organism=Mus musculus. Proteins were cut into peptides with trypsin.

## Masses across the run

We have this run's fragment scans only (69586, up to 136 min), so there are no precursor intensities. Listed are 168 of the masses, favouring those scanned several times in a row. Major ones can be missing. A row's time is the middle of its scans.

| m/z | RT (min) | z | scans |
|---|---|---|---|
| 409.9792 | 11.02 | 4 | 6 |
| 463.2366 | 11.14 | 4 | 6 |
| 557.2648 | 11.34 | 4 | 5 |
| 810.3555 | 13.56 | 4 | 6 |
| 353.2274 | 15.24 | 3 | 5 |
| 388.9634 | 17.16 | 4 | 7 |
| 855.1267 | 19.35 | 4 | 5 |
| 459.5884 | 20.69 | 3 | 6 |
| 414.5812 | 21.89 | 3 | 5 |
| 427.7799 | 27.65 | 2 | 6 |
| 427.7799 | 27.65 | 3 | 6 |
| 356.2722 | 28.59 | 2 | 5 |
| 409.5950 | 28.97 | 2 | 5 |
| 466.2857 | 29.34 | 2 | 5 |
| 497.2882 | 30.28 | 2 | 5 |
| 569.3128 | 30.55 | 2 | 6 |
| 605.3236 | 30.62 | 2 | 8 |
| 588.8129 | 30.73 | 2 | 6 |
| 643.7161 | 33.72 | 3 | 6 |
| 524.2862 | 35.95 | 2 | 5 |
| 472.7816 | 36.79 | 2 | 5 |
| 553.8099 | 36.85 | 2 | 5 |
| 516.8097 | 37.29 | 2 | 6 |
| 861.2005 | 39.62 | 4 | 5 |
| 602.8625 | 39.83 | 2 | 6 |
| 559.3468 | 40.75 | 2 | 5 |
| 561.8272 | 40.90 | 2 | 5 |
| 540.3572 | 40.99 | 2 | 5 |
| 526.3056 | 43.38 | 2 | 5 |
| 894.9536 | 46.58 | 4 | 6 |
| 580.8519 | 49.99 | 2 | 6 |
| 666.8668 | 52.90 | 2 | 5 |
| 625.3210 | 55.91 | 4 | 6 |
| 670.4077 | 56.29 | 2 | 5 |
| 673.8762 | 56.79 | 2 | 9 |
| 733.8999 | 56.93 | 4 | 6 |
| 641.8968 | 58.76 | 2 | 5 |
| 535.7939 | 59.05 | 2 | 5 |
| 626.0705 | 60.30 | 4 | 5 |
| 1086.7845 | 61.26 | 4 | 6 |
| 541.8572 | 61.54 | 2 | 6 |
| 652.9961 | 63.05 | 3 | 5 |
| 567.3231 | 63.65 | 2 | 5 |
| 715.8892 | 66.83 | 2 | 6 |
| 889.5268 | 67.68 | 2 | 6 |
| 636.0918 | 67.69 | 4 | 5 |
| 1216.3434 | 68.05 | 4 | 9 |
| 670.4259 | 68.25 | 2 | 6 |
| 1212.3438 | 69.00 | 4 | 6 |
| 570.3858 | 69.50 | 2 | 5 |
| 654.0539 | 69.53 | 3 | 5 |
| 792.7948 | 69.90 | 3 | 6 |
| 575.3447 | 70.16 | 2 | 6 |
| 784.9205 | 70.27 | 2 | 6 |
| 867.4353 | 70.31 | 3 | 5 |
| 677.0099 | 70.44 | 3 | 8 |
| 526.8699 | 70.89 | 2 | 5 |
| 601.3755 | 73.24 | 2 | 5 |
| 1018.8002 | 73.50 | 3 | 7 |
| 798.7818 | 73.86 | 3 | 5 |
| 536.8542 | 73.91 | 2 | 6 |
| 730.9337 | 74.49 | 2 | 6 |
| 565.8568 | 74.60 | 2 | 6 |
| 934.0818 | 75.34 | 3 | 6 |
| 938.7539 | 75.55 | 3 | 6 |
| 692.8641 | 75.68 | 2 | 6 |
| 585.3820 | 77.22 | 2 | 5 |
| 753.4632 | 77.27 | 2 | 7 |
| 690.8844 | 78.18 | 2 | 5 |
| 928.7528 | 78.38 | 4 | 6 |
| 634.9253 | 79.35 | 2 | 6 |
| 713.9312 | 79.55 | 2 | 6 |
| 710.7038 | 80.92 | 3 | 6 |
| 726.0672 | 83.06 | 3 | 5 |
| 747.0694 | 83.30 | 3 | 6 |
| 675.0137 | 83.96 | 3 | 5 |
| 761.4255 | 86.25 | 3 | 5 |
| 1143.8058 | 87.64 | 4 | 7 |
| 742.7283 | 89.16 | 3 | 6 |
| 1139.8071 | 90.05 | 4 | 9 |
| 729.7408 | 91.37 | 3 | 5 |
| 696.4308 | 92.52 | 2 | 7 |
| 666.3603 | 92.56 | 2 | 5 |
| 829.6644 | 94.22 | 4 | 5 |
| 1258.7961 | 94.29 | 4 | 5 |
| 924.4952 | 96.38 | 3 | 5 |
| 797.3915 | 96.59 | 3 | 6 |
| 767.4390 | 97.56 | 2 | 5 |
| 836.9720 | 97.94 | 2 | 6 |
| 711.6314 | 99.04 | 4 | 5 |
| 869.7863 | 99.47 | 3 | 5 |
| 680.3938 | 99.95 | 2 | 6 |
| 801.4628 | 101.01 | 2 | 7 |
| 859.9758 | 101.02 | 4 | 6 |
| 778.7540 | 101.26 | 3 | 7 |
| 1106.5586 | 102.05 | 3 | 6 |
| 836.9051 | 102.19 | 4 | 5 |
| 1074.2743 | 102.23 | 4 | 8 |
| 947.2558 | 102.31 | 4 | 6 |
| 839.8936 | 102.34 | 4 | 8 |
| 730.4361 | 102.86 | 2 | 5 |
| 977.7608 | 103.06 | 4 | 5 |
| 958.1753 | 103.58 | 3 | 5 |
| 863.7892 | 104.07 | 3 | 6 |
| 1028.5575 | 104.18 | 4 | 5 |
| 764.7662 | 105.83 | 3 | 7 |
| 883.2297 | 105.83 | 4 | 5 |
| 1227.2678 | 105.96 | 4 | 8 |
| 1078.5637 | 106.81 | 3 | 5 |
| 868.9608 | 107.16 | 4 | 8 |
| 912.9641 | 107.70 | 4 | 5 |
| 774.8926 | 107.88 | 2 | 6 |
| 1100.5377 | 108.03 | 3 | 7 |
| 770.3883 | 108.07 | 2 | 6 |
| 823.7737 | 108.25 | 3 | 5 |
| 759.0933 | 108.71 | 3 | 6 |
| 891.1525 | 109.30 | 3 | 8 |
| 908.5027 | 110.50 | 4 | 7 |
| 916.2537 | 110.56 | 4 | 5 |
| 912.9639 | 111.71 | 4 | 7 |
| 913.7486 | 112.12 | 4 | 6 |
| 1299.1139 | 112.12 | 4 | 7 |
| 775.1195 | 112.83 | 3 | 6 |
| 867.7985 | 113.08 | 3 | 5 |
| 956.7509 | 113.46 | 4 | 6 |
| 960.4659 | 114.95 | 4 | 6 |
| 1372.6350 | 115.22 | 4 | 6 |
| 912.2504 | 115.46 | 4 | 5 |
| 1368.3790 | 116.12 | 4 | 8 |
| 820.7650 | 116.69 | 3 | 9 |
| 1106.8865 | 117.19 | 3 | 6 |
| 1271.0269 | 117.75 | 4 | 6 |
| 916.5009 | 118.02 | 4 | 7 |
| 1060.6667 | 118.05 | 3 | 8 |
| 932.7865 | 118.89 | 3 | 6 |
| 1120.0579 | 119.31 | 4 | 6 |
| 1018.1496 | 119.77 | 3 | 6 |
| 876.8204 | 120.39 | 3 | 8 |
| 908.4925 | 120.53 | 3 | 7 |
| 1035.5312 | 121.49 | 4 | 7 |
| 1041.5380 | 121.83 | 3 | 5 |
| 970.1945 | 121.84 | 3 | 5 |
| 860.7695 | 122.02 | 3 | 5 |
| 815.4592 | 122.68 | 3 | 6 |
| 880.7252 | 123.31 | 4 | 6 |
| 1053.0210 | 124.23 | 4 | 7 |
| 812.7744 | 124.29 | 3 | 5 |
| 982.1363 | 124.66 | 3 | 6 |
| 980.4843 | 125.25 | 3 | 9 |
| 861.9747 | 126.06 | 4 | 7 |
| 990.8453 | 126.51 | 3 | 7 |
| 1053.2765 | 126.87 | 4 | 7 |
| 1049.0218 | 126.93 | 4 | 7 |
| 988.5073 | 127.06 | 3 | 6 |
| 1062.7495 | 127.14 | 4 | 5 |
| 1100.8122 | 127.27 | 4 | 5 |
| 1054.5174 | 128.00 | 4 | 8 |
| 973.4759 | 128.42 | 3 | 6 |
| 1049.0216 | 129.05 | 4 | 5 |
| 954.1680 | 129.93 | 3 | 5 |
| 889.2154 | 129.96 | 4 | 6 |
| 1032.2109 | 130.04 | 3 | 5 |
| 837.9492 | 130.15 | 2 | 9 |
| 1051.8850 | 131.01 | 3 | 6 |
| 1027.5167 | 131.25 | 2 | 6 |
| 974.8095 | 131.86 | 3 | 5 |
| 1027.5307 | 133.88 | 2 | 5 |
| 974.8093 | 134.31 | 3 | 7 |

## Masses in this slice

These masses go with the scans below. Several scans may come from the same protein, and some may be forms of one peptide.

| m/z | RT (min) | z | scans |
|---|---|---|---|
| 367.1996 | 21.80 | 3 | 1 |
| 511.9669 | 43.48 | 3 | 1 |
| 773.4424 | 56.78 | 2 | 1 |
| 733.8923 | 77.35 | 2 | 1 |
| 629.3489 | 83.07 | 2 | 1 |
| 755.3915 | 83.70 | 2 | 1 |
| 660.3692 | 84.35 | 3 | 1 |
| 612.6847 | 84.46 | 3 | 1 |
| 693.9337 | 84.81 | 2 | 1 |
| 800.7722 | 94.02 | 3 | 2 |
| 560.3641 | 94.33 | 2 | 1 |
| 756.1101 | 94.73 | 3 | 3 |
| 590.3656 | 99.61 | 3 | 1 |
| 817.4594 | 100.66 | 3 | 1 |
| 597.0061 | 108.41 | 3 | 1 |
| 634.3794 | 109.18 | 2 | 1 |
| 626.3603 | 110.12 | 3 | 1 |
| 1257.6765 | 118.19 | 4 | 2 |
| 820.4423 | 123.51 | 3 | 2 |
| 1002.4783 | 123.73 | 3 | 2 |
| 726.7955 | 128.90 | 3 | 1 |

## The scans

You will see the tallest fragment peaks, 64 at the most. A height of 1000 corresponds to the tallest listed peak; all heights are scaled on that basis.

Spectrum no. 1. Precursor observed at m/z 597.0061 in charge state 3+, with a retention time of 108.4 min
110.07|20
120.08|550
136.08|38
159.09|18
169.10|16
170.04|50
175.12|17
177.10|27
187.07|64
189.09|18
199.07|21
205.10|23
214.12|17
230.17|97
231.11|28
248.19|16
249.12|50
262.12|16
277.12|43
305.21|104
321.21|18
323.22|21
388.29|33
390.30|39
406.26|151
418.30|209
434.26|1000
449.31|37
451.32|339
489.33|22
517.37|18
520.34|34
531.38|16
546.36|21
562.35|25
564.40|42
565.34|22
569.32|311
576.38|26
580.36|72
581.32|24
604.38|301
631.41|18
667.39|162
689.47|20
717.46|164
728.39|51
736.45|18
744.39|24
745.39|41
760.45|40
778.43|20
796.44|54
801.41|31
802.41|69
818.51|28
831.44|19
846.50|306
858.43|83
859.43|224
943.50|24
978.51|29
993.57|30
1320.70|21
Peaks accounted for: 451.32 [y1], 580.36 [y2], 667.39 [y3], 796.44 [y4], 943.50 [y5], 418.30 [b1], 604.38 [b2], 717.46 [b3], 846.50 [b4], 993.57 [b5], 562.35 [y2-H2O], 778.43 [y4-H2O], 390.30 [a1], 576.38 [a2], 689.47 [a3], 818.51 [a4], 249.12 [int. EF-CO], 277.12 [int. EF], 120.08 [Imm-F], 159.09 [Imm-W], 305.21 [cleaved tag]
Putative peptide: (+304.21)-LWIEFESEK(+304.21)
Estimated confidence: near certain, 99%

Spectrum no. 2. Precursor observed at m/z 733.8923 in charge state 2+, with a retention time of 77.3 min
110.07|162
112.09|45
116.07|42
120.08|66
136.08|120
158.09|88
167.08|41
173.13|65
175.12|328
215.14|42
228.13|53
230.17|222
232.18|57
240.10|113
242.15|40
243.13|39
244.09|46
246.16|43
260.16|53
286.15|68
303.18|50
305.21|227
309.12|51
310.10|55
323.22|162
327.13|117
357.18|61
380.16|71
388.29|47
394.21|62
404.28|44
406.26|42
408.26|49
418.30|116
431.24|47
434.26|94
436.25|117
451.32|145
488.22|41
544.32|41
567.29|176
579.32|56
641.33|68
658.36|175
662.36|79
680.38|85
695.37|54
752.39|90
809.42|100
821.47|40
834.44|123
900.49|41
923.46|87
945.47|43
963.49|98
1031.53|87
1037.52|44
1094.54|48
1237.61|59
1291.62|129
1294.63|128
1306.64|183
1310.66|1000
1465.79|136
Peaks accounted for: 175.12 [y1], 303.18 [y2], 431.24 [y3], 544.32 [y4], 658.36 [y5], 394.21 [y6 2+], 900.49 [y7], 1031.53 [y8], 436.25 [b1], 567.29 [b2], 680.38 [b3], 809.42 [b4], 923.46 [b5], 158.09 [y1-NH3], 286.15 [y2-NH3], 641.33 [y5-NH3], 662.36 [b3-H2O], 408.26 [a1], 357.18 [int. LEN], 488.22 [int. MLEN], 112.09 [Imm-R-NH3], 305.21 [cleaved tag]
Putative peptide: (+304.21)-MMLENLQQR
Estimated confidence: near certain, 99%

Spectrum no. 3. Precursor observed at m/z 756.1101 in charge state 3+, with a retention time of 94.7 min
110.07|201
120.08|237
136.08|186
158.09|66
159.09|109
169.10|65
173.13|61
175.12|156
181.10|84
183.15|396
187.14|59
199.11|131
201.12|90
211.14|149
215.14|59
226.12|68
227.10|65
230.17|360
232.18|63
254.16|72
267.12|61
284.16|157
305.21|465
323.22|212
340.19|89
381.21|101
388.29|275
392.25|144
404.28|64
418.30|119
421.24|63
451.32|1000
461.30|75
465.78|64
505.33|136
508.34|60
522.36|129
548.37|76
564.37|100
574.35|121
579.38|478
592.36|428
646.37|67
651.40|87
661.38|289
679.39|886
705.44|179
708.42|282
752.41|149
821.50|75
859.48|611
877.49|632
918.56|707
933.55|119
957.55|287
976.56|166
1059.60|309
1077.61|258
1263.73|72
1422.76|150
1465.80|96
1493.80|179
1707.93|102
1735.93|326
Peaks accounted for: 451.32 [y1], 522.36 [y2], 579.38 [y3], 708.42 [y4], 821.50 [y5], 918.56 [y6], 392.25 [b1], 505.33 [b2], 592.36 [b3], 679.39 [b4], 877.49 [b6], 976.56 [b7], 1077.61 [b8], 574.35 [b3-H2O], 661.38 [b4-H2O], 859.48 [b6-H2O], 1059.60 [b8-H2O], 564.37 [a3], 651.40 [a4], 169.10 [int. AP], 173.13 [int. LS-CO], 181.10 [int. PT-H2O], 183.15 [int. PL-CO], 187.14 [int. TL-CO], 199.11 [int. PT], 201.12 [int. LS], 211.14 [int. PL], 215.14 [int. TL], 340.19 [int. PLE], 305.21 [cleaved tag]
Putative peptide: (+304.21)-SLSSPTVTLSAPLEGAK(+304.21)
Estimated confidence: near certain, 99%

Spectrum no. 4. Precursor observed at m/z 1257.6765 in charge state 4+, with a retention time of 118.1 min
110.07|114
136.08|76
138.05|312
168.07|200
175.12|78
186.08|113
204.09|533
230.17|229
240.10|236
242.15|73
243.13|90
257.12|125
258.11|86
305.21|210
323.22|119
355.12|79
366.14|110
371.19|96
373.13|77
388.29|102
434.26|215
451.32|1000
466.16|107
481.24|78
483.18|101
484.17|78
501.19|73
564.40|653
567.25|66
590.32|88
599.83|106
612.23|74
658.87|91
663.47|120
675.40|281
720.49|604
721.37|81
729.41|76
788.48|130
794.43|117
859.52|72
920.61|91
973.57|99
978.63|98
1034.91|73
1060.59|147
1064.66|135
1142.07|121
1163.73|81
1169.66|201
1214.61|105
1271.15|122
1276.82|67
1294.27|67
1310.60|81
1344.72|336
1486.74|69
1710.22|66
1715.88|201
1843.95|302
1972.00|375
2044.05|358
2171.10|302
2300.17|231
Peaks accounted for: 451.32 [y1], 564.40 [y2], 663.47 [y3], 720.49 [y4], 920.61 [y6], 1064.66 [y8], 1163.73 [y9], 1276.82 [y10], 434.26 [b1], 675.40 [b3], 788.48 [b4], 859.52 [b5], 973.57 [b6], 1060.59 [b7], 1344.72 [b9], 729.41 [b10 2+], 1715.88 [b12], 1843.95 [b13], 1972.00 [b14], 2171.10 [b16], 590.32 [b8-H2O 2+], 240.10 [int. EQ-H2O], 242.15 [int. LQ], 243.13 [int. IE], 257.12 [int. QQ], 258.11 [int. EQ], 355.12 [int. QDE-H2O], 371.19 [int. EQL], 373.13 [int. QDE], 501.19 [int. EQQD], 110.07 [Imm-H], 305.21 [cleaved tag]
Putative peptide: (+304.21)-ELQLANSHFIEEQQAQQQLIVEQQDEQLELVSGSIGVLK(+304.21)
Estimated confidence: near certain, 99%

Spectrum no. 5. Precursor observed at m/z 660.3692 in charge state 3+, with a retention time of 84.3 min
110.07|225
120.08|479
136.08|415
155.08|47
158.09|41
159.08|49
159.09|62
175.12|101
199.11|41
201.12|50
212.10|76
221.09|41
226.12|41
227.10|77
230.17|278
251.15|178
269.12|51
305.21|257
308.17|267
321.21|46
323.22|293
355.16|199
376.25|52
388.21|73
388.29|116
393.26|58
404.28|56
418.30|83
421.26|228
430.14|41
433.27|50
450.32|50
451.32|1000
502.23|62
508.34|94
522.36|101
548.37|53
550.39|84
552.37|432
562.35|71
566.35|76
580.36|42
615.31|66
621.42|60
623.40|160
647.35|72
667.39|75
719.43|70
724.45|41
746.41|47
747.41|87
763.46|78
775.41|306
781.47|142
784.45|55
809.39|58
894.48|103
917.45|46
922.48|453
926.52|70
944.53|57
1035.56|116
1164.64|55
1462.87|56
Peaks accounted for: 451.32 [y1], 552.37 [y2], 623.40 [y3], 724.45 [y4], 781.47 [y5], 944.53 [y6], 251.15 [b2], 308.17 [b3], 421.26 [b4], 647.35 [b6], 775.41 [b7], 388.21 [b7 2+], 922.48 [b8], 1035.56 [b9], 763.46 [y5-H2O], 926.52 [y6-H2O], 393.26 [a4], 747.41 [a7], 894.48 [a8], 159.08 [int. GT], 199.11 [int. PE-CO], 221.09 [int. YG], 227.10 [int. PE], 355.16 [int. PEQ], 502.23 [int. PEQF], 615.31 [int. PEQFL], 110.07 [Imm-H], 120.08 [Imm-F], 136.08 [Imm-Y], 305.21 [cleaved tag]
Putative peptide: LHGLPEQFLYGTATK(+304.21)
Estimated confidence: near certain, 99%

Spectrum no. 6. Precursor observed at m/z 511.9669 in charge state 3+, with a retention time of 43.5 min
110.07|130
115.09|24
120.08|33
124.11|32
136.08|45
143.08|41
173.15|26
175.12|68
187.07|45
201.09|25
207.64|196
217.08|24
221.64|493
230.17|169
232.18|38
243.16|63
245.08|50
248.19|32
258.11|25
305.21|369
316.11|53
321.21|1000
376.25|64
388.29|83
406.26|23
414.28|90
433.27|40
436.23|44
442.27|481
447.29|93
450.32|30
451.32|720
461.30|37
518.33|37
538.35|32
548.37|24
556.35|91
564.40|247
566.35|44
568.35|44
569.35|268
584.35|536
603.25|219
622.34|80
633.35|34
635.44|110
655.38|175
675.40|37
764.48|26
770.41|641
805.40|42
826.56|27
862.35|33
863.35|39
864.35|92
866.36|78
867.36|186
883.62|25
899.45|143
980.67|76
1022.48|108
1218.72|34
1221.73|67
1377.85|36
Peaks accounted for: 451.32 [y1], 564.40 [y2], 635.44 [y3], 764.48 [y4], 442.27 [b1], 221.64 [b1 2+], 584.35 [b3], 655.38 [b4], 770.41 [b5], 899.45 [b6], 414.28 [a1], 556.35 [a3], 115.09 [int. AA-CO], 143.08 [int. AA], 187.07 [int. AD], 201.09 [int. EA], 217.08 [int. DE-CO], 245.08 [int. DE], 258.11 [int. AAD], 316.11 [int. ADE], 110.07 [Imm-H], 305.21 [cleaved tag]
Putative peptide: (+304.21)-HAAADEALK(+304.21)
Estimated confidence: near certain, 99%

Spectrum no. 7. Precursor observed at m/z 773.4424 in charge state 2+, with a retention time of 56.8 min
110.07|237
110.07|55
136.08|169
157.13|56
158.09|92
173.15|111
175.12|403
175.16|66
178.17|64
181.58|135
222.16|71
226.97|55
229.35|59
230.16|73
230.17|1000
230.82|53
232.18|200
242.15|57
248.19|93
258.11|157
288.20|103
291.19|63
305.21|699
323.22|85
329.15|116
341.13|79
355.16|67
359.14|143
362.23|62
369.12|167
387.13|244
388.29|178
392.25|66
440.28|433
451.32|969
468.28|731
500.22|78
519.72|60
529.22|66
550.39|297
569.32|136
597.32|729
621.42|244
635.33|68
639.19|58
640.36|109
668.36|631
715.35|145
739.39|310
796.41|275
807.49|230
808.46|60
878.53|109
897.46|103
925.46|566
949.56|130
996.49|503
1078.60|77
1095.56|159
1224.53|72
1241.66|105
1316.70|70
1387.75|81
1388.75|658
Peaks accounted for: 451.32 [y1], 550.39 [y2], 621.42 [y3], 807.49 [y5], 878.53 [y6], 949.56 [y7], 1078.60 [y8], 468.28 [b1], 597.32 [b2], 668.36 [b3], 739.39 [b4], 796.41 [b5], 925.46 [b6], 996.49 [b7], 1095.56 [b8], 440.28 [a1], 569.32 [a2], 640.36 [a3], 897.46 [a6], 258.11 [int. AGE], 329.15 [int. EAAG], 136.08 [Imm-Y], 305.21 [cleaved tag]
Putative peptide: (+304.21)-YEAAGEAVK(+304.21)
Estimated confidence: near certain, 99%

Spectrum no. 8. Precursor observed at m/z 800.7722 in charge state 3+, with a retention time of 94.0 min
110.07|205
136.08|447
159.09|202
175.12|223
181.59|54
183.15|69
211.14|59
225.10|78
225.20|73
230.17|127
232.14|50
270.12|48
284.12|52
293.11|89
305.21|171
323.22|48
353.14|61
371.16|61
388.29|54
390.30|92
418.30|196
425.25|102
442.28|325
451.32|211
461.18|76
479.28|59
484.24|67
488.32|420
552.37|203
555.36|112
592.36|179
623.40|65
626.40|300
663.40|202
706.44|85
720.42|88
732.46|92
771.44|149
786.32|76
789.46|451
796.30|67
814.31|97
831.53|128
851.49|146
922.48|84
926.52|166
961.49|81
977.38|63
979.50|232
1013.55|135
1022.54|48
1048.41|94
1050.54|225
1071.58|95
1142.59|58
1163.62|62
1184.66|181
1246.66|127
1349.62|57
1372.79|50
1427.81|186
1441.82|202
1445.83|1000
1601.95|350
Peaks accounted for: 451.32 [y1], 552.37 [y2], 623.40 [y3], 851.49 [y5], 479.28 [b2], 592.36 [b3], 663.40 [b4], 720.42 [b5], 922.48 [b7], 979.50 [b8], 1050.54 [b9], 1163.62 [b10], 961.49 [b8-H2O], 1246.66 [b11-H2O], 1022.54 [a9], 159.09 [Imm-W], 305.21 [cleaved tag]
Putative peptide: (+304.21)-SSLAGSDGALTWVNNATK(+304.21)
Estimated confidence: near certain, 99%
Another precursor seems to contribute: (+304.21)-IISNVPADSLIR, 2+, precursor 801.48. Ions: 175.12 [y1], 488.32 [y4], 732.46 [b4], 771.44 [y7], 831.53 [b5], 1071.58 [y10], 1184.66 [y11]

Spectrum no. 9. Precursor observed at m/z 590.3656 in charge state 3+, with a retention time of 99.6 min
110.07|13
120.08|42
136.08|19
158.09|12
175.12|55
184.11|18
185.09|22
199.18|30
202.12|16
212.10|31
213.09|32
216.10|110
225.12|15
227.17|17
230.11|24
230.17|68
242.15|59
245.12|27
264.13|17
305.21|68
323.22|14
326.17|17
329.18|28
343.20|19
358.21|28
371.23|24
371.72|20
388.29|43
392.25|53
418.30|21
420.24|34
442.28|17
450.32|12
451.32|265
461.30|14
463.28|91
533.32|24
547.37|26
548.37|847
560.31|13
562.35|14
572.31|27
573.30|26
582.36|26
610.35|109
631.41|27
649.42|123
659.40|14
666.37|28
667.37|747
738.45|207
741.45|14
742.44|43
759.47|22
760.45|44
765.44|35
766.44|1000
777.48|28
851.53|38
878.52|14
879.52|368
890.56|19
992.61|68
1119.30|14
Peaks accounted for: 451.32 [y1], 548.37 [y2], 649.42 [y3], 777.48 [y4], 890.56 [y5], 392.25 [b1], 463.28 [b2], 610.35 [b3], 667.37 [b4], 766.44 [b5], 879.52 [b6], 992.61 [b7], 631.41 [y3-H2O], 759.47 [y4-H2O], 760.45 [y4-NH3], 582.36 [a3], 738.45 [a5], 851.53 [a6], 199.18 [int. IL-CO], 202.12 [int. QT-CO], 212.10 [int. QT-H2O], 227.17 [int. IL], 230.11 [int. QT], 242.15 [int. LQ], 343.20 [int. LQT], 120.08 [Imm-F], 305.21 [cleaved tag]
Putative peptide: (+304.21)-SAFGVILQTPK(+304.21)
Estimated confidence: near certain, 99%

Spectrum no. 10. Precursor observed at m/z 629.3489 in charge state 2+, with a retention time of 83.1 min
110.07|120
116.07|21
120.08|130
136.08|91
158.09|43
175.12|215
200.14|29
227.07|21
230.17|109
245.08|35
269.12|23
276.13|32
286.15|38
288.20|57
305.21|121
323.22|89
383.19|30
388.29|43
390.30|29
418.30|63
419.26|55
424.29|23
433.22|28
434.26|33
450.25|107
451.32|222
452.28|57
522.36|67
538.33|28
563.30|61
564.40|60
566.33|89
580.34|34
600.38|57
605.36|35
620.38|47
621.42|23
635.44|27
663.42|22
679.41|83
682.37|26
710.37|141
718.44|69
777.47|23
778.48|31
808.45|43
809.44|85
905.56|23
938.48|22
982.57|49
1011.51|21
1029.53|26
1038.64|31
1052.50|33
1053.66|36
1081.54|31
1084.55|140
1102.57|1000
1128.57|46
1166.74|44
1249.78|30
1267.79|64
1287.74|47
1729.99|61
Peaks accounted for: 175.12 [y1], 450.25 [y3], 419.26 [b1], 566.33 [b2], 679.41 [b3], 808.45 [b4], 158.09 [y1-NH3], 286.15 [y2-NH3], 433.22 [y3-NH3], 538.33 [a2], 120.08 [Imm-F], 305.21 [cleaved tag]
Putative peptide: (+304.21)-NFLEFQR
Estimated confidence: very likely, 90%

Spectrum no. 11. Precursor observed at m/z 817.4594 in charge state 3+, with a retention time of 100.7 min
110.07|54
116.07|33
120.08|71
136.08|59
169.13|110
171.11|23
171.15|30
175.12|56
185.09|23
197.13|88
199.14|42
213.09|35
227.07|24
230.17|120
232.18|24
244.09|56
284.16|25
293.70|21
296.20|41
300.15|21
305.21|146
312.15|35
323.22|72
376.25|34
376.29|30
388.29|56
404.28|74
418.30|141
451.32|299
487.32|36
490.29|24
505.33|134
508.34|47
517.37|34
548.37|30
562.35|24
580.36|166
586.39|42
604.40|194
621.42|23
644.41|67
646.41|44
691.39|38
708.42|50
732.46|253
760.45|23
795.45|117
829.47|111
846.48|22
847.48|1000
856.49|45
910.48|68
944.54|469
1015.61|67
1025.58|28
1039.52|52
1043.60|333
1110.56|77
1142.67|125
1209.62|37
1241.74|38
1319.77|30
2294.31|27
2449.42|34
Peaks accounted for: 451.32 [y1], 580.36 [y2], 708.42 [y3], 795.45 [y4], 910.48 [y5], 1039.52 [y6], 1110.56 [y7], 1209.62 [y8], 418.30 [b1], 505.33 [b2], 604.40 [b3], 732.46 [b4], 847.48 [b5], 944.54 [b6], 1043.60 [b7], 1142.67 [b8], 1241.74 [b9], 562.35 [y2-H2O], 691.39 [y3-NH3], 487.32 [b2-H2O], 586.39 [b3-H2O], 829.47 [b5-H2O], 1025.58 [b7-H2O], 1015.61 [a7], 169.13 [int. PV-CO], 171.11 [int. VA], 171.15 [int. VV-CO], 185.09 [int. DP-CO], 197.13 [int. PV], 199.14 [int. VV], 213.09 [int. DP], 244.09 [int. QD], 296.20 [int. PVV], 300.15 [int. VAE], 312.15 [int. DPV], 305.21 [cleaved tag]
Putative peptide: (+304.21)-LSVQDPVVVVAEDSQEK(+304.21)
Estimated confidence: near certain, 99%

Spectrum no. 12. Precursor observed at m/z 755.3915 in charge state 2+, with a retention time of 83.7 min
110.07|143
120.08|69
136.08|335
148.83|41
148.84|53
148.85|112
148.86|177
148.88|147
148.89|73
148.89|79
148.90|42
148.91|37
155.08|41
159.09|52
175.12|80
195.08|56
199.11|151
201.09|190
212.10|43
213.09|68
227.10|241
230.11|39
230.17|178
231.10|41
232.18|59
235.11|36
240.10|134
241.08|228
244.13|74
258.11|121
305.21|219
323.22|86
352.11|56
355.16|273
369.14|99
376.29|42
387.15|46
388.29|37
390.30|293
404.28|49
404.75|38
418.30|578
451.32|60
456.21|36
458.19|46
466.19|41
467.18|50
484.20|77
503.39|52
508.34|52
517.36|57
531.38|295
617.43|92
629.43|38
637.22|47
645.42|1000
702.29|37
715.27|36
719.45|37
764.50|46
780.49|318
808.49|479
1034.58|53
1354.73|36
Peaks accounted for: 702.29 [y6], 418.30 [b1], 531.38 [b2], 645.42 [b3], 808.49 [b4], 1034.58 [b6], 201.09 [y2-H2O], 458.19 [y4-H2O], 390.30 [a1], 503.39 [a2], 617.43 [a3], 780.49 [a4], 199.11 [int. PE-CO], 227.10 [int. PE], 230.11 [int. EQ-CO], 240.10 [int. EQ-H2O], 258.11 [int. EQ], 355.16 [int. PEQ], 369.14 [int. EQE-H2O], 387.15 [int. EQE], 484.20 [int. PEQE], 136.08 [Imm-Y], 305.21 [cleaved tag]
Putative peptide: (+304.21)-ILNYPEQEEA
Estimated confidence: toss-up, 60%

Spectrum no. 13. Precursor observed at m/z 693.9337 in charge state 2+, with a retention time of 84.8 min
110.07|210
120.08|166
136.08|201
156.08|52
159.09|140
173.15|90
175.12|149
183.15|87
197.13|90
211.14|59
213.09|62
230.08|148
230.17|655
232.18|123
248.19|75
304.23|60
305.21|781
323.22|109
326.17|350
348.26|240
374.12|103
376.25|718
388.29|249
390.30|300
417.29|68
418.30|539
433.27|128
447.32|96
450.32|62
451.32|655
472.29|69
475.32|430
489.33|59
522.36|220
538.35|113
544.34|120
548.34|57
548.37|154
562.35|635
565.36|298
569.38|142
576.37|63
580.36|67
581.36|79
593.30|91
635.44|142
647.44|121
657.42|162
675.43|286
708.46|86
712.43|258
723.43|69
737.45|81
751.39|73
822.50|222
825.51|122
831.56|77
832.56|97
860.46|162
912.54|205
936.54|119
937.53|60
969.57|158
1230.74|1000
Peaks accounted for: 451.32 [y1], 565.36 [y2], 712.43 [y3], 825.51 [y4], 912.54 [y5], 376.25 [b1], 475.32 [b2], 562.35 [b3], 675.43 [b4], 822.50 [b5], 936.54 [b6], 548.34 [y2-NH3], 544.34 [b3-H2O], 657.42 [b4-H2O], 348.26 [a1], 447.32 [a2], 647.44 [a4], 120.08 [Imm-F], 305.21 [cleaved tag]
Putative peptide: (+304.21)-AVSIFNK(+304.21)
Estimated confidence: near certain, 99%

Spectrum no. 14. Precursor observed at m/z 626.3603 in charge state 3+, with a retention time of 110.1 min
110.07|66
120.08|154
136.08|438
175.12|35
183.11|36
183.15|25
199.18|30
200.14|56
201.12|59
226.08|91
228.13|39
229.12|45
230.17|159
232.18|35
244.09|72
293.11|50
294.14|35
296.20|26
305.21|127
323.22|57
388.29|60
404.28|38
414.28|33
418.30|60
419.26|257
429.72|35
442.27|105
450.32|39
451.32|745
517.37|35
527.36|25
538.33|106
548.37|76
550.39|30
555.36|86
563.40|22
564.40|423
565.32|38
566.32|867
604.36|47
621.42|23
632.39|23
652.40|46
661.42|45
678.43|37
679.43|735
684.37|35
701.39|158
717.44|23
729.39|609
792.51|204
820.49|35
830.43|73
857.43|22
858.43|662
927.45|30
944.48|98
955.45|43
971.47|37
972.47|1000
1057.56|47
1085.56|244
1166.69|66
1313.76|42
Peaks accounted for: 451.32 [y1], 564.40 [y2], 679.43 [y3], 792.51 [y4], 419.26 [b1], 566.32 [b2], 729.39 [b3], 858.43 [b4], 972.47 [b5], 1085.56 [b6], 661.42 [y3-H2O], 955.45 [b5-NH3], 538.33 [a2], 701.39 [a3], 830.43 [a4], 944.48 [a5], 1057.56 [a6], 200.14 [int. NL-CO], 201.12 [int. ID-CO], 226.08 [int. EN-H2O], 228.13 [int. NL], 229.12 [int. ID], 244.09 [int. EN], 293.11 [int. YE], 120.08 [Imm-F], 136.08 [Imm-Y], 305.21 [cleaved tag]
Putative peptide: (+304.21)-NFYENLIDLK(+304.21)
Estimated confidence: near certain, 99%

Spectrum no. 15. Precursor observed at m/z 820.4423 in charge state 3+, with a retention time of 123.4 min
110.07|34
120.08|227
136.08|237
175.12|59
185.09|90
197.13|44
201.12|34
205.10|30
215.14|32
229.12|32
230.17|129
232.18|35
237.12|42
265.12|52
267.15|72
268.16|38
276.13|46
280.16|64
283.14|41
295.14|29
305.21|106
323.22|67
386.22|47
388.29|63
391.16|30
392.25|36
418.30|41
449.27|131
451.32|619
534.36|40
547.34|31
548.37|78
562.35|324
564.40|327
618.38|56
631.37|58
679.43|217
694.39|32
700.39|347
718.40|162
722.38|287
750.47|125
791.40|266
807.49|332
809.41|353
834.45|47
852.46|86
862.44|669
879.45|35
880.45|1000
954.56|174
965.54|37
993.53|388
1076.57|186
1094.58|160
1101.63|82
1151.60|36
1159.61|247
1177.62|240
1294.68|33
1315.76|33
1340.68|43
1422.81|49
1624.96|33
Peaks accounted for: 451.32 [y1], 564.40 [y2], 679.43 [y3], 750.47 [y4], 807.49 [y5], 954.56 [y6], 1101.63 [y7], 392.25 [b1], 449.27 [b2], 562.35 [b3], 722.38 [b4], 809.41 [b5], 880.45 [b6], 993.53 [b7], 1094.58 [b8], 791.40 [b5-H2O], 862.44 [b6-H2O], 1076.57 [b8-H2O], 1177.62 [b9-H2O], 1340.68 [b10-H2O], 534.36 [a3], 694.39 [a4], 852.46 [a6], 965.54 [a7], 197.13 [int. LT-H2O], 201.12 [int. DL-CO], 205.10 [int. FG], 215.14 [int. LT], 229.12 [int. DL], 237.12 [int. TY-CO], 265.12 [int. TY], 267.15 [int. FF-CO], 276.13 [int. FGA], 295.14 [int. FF], 391.16 [int. FGAD], 120.08 [Imm-F], 136.08 [Imm-Y], 305.21 [cleaved tag]
Putative peptide: (+304.21)-SGLC(+57.02)SALTTYFFGADLK(+304.21)
Estimated confidence: near certain, 99%

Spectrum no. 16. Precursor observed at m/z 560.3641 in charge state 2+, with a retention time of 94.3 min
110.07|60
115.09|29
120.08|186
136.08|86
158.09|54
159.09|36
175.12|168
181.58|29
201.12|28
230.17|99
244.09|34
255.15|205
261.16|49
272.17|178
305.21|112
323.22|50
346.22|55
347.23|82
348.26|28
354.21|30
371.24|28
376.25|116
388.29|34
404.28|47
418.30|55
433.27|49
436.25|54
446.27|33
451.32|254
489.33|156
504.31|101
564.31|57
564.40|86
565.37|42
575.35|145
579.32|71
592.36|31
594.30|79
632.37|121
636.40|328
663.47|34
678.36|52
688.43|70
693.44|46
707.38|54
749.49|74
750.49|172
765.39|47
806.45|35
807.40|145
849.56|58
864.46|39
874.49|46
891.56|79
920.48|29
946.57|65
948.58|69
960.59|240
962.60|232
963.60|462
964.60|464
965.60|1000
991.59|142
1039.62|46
Peaks accounted for: 175.12 [y1], 272.17 [y2], 371.24 [y3], 376.25 [b1], 489.33 [b2], 636.40 [b3], 749.49 [b4], 158.09 [y1-NH3], 255.15 [y2-NH3], 354.21 [y3-NH3], 348.26 [a1], 120.08 [Imm-F], 305.21 [cleaved tag]
Putative peptide: (+304.21)-ALFIVPR
Estimated confidence: very likely, 95%
Another precursor seems to contribute: (+304.21)-MQNELVVLK(+304.21), 3+, precursor 561.34. Ions: 451.32 [y1], 564.31 [b2], 564.40 [y2], 663.47 [y3], 678.36 [b3], 807.40 [b4], 920.48 [b5]

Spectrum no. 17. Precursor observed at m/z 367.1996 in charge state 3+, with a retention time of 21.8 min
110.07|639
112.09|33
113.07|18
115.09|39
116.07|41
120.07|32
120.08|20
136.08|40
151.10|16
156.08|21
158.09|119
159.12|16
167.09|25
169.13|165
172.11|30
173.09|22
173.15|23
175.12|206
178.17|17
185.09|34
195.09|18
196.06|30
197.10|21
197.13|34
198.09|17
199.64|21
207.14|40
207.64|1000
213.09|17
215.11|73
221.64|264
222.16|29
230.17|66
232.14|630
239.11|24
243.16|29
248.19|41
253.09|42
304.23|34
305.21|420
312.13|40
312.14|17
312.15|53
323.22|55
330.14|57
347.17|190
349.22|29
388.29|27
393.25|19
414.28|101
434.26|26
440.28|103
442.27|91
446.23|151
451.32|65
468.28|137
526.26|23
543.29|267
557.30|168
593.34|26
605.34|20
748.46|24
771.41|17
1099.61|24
Peaks accounted for: 175.12 [y1], 232.14 [y2], 347.17 [y3], 446.23 [y4], 543.29 [y5], 442.27 [b1], 221.64 [b1 2+], 557.30 [b2], 158.09 [y1-NH3], 215.11 [y2-NH3], 330.14 [y3-NH3], 526.26 [y5-NH3], 414.28 [a1], 169.13 [int. PV-CO], 185.09 [int. DP-CO], 197.13 [int. PV], 213.09 [int. DP], 312.15 [int. DPV], 110.07 [Imm-H], 112.09 [Imm-R-NH3], 305.21 [cleaved tag]
Putative peptide: (+304.21)-HDPVDGR
Estimated confidence: near certain, 99%

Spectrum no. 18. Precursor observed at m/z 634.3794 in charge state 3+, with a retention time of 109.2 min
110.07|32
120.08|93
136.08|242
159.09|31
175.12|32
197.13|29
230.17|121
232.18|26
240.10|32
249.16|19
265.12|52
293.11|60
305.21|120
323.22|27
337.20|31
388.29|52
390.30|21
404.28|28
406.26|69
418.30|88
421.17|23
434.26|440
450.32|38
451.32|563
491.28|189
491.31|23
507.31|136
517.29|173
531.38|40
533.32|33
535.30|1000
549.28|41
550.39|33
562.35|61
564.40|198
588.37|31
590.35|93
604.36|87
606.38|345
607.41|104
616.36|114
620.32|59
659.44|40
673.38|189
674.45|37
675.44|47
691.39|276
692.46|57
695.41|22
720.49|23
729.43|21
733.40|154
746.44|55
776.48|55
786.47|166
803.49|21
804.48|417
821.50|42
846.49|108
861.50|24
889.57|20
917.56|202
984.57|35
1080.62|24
Peaks accounted for: 451.32 [y1], 564.40 [y2], 692.46 [y3], 821.50 [y4], 984.57 [y5], 434.26 [b1], 491.28 [b2], 604.36 [b3], 691.39 [b4], 804.48 [b5], 917.56 [b6], 1080.62 [b7], 674.45 [y3-H2O], 675.44 [y3-NH3], 803.49 [y4-H2O], 673.38 [b4-H2O], 786.47 [b5-H2O], 406.26 [a1], 776.48 [a5], 889.57 [a6], 265.12 [int. YE-CO], 293.11 [int. YE], 421.17 [int. YEQ], 136.08 [Imm-Y], 305.21 [cleaved tag]
Putative peptide: (+304.21)-EGLSLIYEQLK(+304.21)
Estimated confidence: near certain, 99%

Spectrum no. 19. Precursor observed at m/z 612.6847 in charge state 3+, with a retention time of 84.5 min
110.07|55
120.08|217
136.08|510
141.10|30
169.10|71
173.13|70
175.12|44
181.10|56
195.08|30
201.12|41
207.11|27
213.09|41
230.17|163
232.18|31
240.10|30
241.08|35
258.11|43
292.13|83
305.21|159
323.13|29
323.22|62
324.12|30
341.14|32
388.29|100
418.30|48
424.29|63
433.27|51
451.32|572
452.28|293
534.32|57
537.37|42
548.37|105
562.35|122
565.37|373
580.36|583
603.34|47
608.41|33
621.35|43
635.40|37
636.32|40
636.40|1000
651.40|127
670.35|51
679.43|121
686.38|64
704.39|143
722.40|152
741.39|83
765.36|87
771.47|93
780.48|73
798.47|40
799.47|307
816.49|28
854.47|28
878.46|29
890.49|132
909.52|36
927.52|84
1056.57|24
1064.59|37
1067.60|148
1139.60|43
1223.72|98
Peaks accounted for: 451.32 [y1], 580.36 [y2], 679.43 [y3], 780.48 [y4], 909.52 [y5], 452.28 [b1], 565.37 [b2], 636.40 [b3], 799.47 [b4], 927.52 [b5], 1056.57 [b6], 562.35 [y2-H2O], 1139.60 [b7-H2O], 424.29 [a1], 537.37 [a2], 608.41 [a3], 771.47 [a4], 173.13 [int. TV-CO], 201.12 [int. TV], 240.10 [int. QE-H2O], 258.11 [int. QE], 292.13 [int. YQ], 120.08 [Imm-F], 136.08 [Imm-Y], 305.21 [cleaved tag]
Putative peptide: (+304.21)-FIAYQETVEK(+304.21)
Estimated confidence: near certain, 99%

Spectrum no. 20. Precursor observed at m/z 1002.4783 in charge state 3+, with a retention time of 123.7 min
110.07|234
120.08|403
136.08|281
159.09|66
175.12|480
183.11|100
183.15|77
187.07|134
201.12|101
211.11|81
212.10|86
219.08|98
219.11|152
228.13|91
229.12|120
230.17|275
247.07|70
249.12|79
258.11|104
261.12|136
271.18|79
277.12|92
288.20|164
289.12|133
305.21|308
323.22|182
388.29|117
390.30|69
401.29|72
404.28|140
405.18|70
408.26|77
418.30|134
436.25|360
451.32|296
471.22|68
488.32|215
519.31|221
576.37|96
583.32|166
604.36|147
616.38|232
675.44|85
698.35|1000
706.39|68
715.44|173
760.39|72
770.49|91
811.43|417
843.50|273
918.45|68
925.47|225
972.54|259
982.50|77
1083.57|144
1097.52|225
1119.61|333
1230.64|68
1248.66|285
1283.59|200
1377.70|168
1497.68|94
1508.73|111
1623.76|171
Peaks accounted for: 175.12 [y1], 288.20 [y2], 401.29 [y3], 488.32 [y4], 616.38 [y5], 715.44 [y6], 843.50 [y7], 972.54 [y8], 1119.61 [y9], 1248.66 [y10], 1377.70 [y11], 1508.73 [y12], 1623.76 [y13], 436.25 [b1], 583.32 [b2], 698.35 [b3], 811.43 [b4], 925.47 [b5], 982.50 [b6], 1097.52 [b7], 1283.59 [b9], 1497.68 [b11], 271.18 [y2-NH3], 1230.64 [y10-H2O], 408.26 [a1], 183.11 [int. SI-H2O], 187.07 [int. GE], 201.12 [int. SI], 219.08 [int. DM-CO], 228.13 [int. LN], 229.12 [int. DL], 247.07 [int. DM], 249.12 [int. EF-CO], 258.11 [int. EQ], 277.12 [int. EF], 405.18 [int. FEQ], 120.08 [Imm-F], 305.21 [cleaved tag]
Putative peptide: (+304.21)-MFDLNGDGEVDMEEFEQVQSIIR
Estimated confidence: near certain, 99%

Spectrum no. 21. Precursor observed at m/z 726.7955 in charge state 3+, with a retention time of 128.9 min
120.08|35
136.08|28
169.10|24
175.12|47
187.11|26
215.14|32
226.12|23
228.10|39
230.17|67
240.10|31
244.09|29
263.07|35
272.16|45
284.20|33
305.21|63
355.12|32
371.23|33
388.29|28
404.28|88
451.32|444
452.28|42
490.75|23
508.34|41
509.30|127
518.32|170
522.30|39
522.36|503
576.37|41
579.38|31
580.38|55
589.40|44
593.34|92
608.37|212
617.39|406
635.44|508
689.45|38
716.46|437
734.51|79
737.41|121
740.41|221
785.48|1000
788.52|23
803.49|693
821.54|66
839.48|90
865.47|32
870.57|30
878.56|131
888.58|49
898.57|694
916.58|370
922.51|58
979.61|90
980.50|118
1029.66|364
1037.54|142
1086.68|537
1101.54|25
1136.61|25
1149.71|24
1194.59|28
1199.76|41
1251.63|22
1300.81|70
Peaks accounted for: 451.32 [y1], 522.36 [y2], 635.44 [y3], 734.51 [y4], 821.54 [y5], 878.56 [y6], 979.61 [y7], 1149.71 [y9], 404.28 [b1], 518.32 [b2], 617.39 [b3], 716.46 [b4], 803.49 [b5], 916.58 [b6], 1029.66 [b7], 1086.68 [b8], 1199.76 [b9], 1300.81 [b10], 785.48 [b5-H2O], 898.57 [b6-H2O], 589.40 [a3], 888.58 [a6], 169.10 [int. VS-H2O], 187.11 [int. VS], 215.14 [int. IT], 272.16 [int. GIT], 284.20 [int. ILG], 371.23 [int. SILG], 305.21 [cleaved tag]
Putative peptide: (+304.21)-VNVVSILGITGSVLAK(+304.21)
Estimated confidence: near certain, 99%
Another precursor seems to contribute: (+304.21)-FGVEQDVDM(+15.99)VFASFIR, 3+, precursor 727.37. Ions: 175.12 [y1], 509.30 [b2], 522.30 [y4], 593.34 [y5], 608.37 [b3], 737.41 [b4], 740.41 [y6], 839.48 [y7], 865.47 [b5], 980.50 [b6], 1101.54 [y9], 1194.59 [b8]

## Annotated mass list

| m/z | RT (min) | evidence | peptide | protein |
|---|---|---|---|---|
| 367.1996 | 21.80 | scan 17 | (+304.21)-HDPVDGR | Micu1 |
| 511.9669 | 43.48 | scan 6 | (+304.21)-HAAADEALK(+304.21) | Nkrf |
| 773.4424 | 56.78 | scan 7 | (+304.21)-YEAAGEAVK(+304.21) | Nkrf |
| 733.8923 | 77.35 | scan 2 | (+304.21)-MMLENLQQR | Upf2 |
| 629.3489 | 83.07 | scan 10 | (+304.21)-NFLEFQR | Micu1 |
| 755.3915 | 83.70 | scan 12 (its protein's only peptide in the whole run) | (+304.21)-ILNYPEQEEA (uncertain) | Marchf5, if the peptide is right (rests on one peptide) |
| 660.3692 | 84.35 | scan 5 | LHGLPEQFLYGTATK(+304.21) | Top2b |
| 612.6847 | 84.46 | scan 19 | (+304.21)-FIAYQETVEK(+304.21) | Heatr3 |
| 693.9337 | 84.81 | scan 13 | (+304.21)-AVSIFNK(+304.21) | Heatr3 |
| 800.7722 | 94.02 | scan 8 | (+304.21)-SSLAGSDGALTWVNNATK(+304.21) | Top2b |
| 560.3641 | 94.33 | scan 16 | (+304.21)-ALFIVPR | Upf2 (or a close relative) |
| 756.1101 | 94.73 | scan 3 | (+304.21)-SLSSPTVTLSAPLEGAK(+304.21) | Nedd4l |
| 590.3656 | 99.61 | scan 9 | (+304.21)-SAFGVILQTPK(+304.21) | Sf3b4 |
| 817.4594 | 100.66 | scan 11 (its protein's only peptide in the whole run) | (+304.21)-LSVQDPVVVVAEDSQEK(+304.21) | Slc38a10 (rests on one peptide) |
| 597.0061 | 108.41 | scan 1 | (+304.21)-LWIEFESEK(+304.21) | Nedd4l |
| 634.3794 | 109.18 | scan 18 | (+304.21)-EGLSLIYEQLK(+304.21) | Upf2 |
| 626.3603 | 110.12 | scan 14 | (+304.21)-NFYENLIDLK(+304.21) | Upf2 |
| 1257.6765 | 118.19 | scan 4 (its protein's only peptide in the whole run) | (+304.21)-ELQLANSHFIEEQQAQQQLIVEQQDEQLELVSGSIGVLK(+304.21) | Stx6 (rests on one peptide) |
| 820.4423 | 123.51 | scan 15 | (+304.21)-SGLC(+57.02)SALTTYFFGADLK(+304.21) | Micu1 |
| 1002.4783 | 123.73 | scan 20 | (+304.21)-MFDLNGDGEVDMEEFEQVQSIIR | Micu1 |
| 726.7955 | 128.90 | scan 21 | (+304.21)-VNVVSILGITGSVLAK(+304.21) | Heatr3 |

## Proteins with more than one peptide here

- Scans 1 and 3: 2 peptides of E3 ubiquitin-protein ligase NEDD4-like (Nedd4l, Q8CFI0). These scans cover residues 475-491 and 677-685 of its 1004 residues.
- Scans 2, 14, 16 and 18: 4 peptides of Regulator of nonsense transcripts 2 (Upf2, A2AT37). These scans cover residues 281-291, 465-474, 605-611 and 1117-1125 of its 1269 residues. 1 of the peptides could also come from a close relative.
- Scans 5 and 8: 2 peptides of DNA topoisomerase 2-beta (Top2b, Q64511). These scans cover residues 4-21 and 686-700 of its 1612 residues.
- Scans 6 and 7: 2 peptides of NF-kappa-B-repressing factor (Nkrf, Q8BY02). These scans cover residues 399-407 and 501-509 of its 690 residues.
- Scans 10, 15, 17 and 20: 4 peptides of Calcium uptake protein 1, mitochondrial (Micu1, Q8VCX5). These scans cover residues 231-253, 274-290, 297-303 and 317-323 of its 477 residues.
- Scans 13, 19 and 21: 3 peptides of HEAT repeat-containing protein 3 (Heatr3, Q8BQM4). These scans cover residues 176-182, 556-571 and 666-675 of its 679 residues.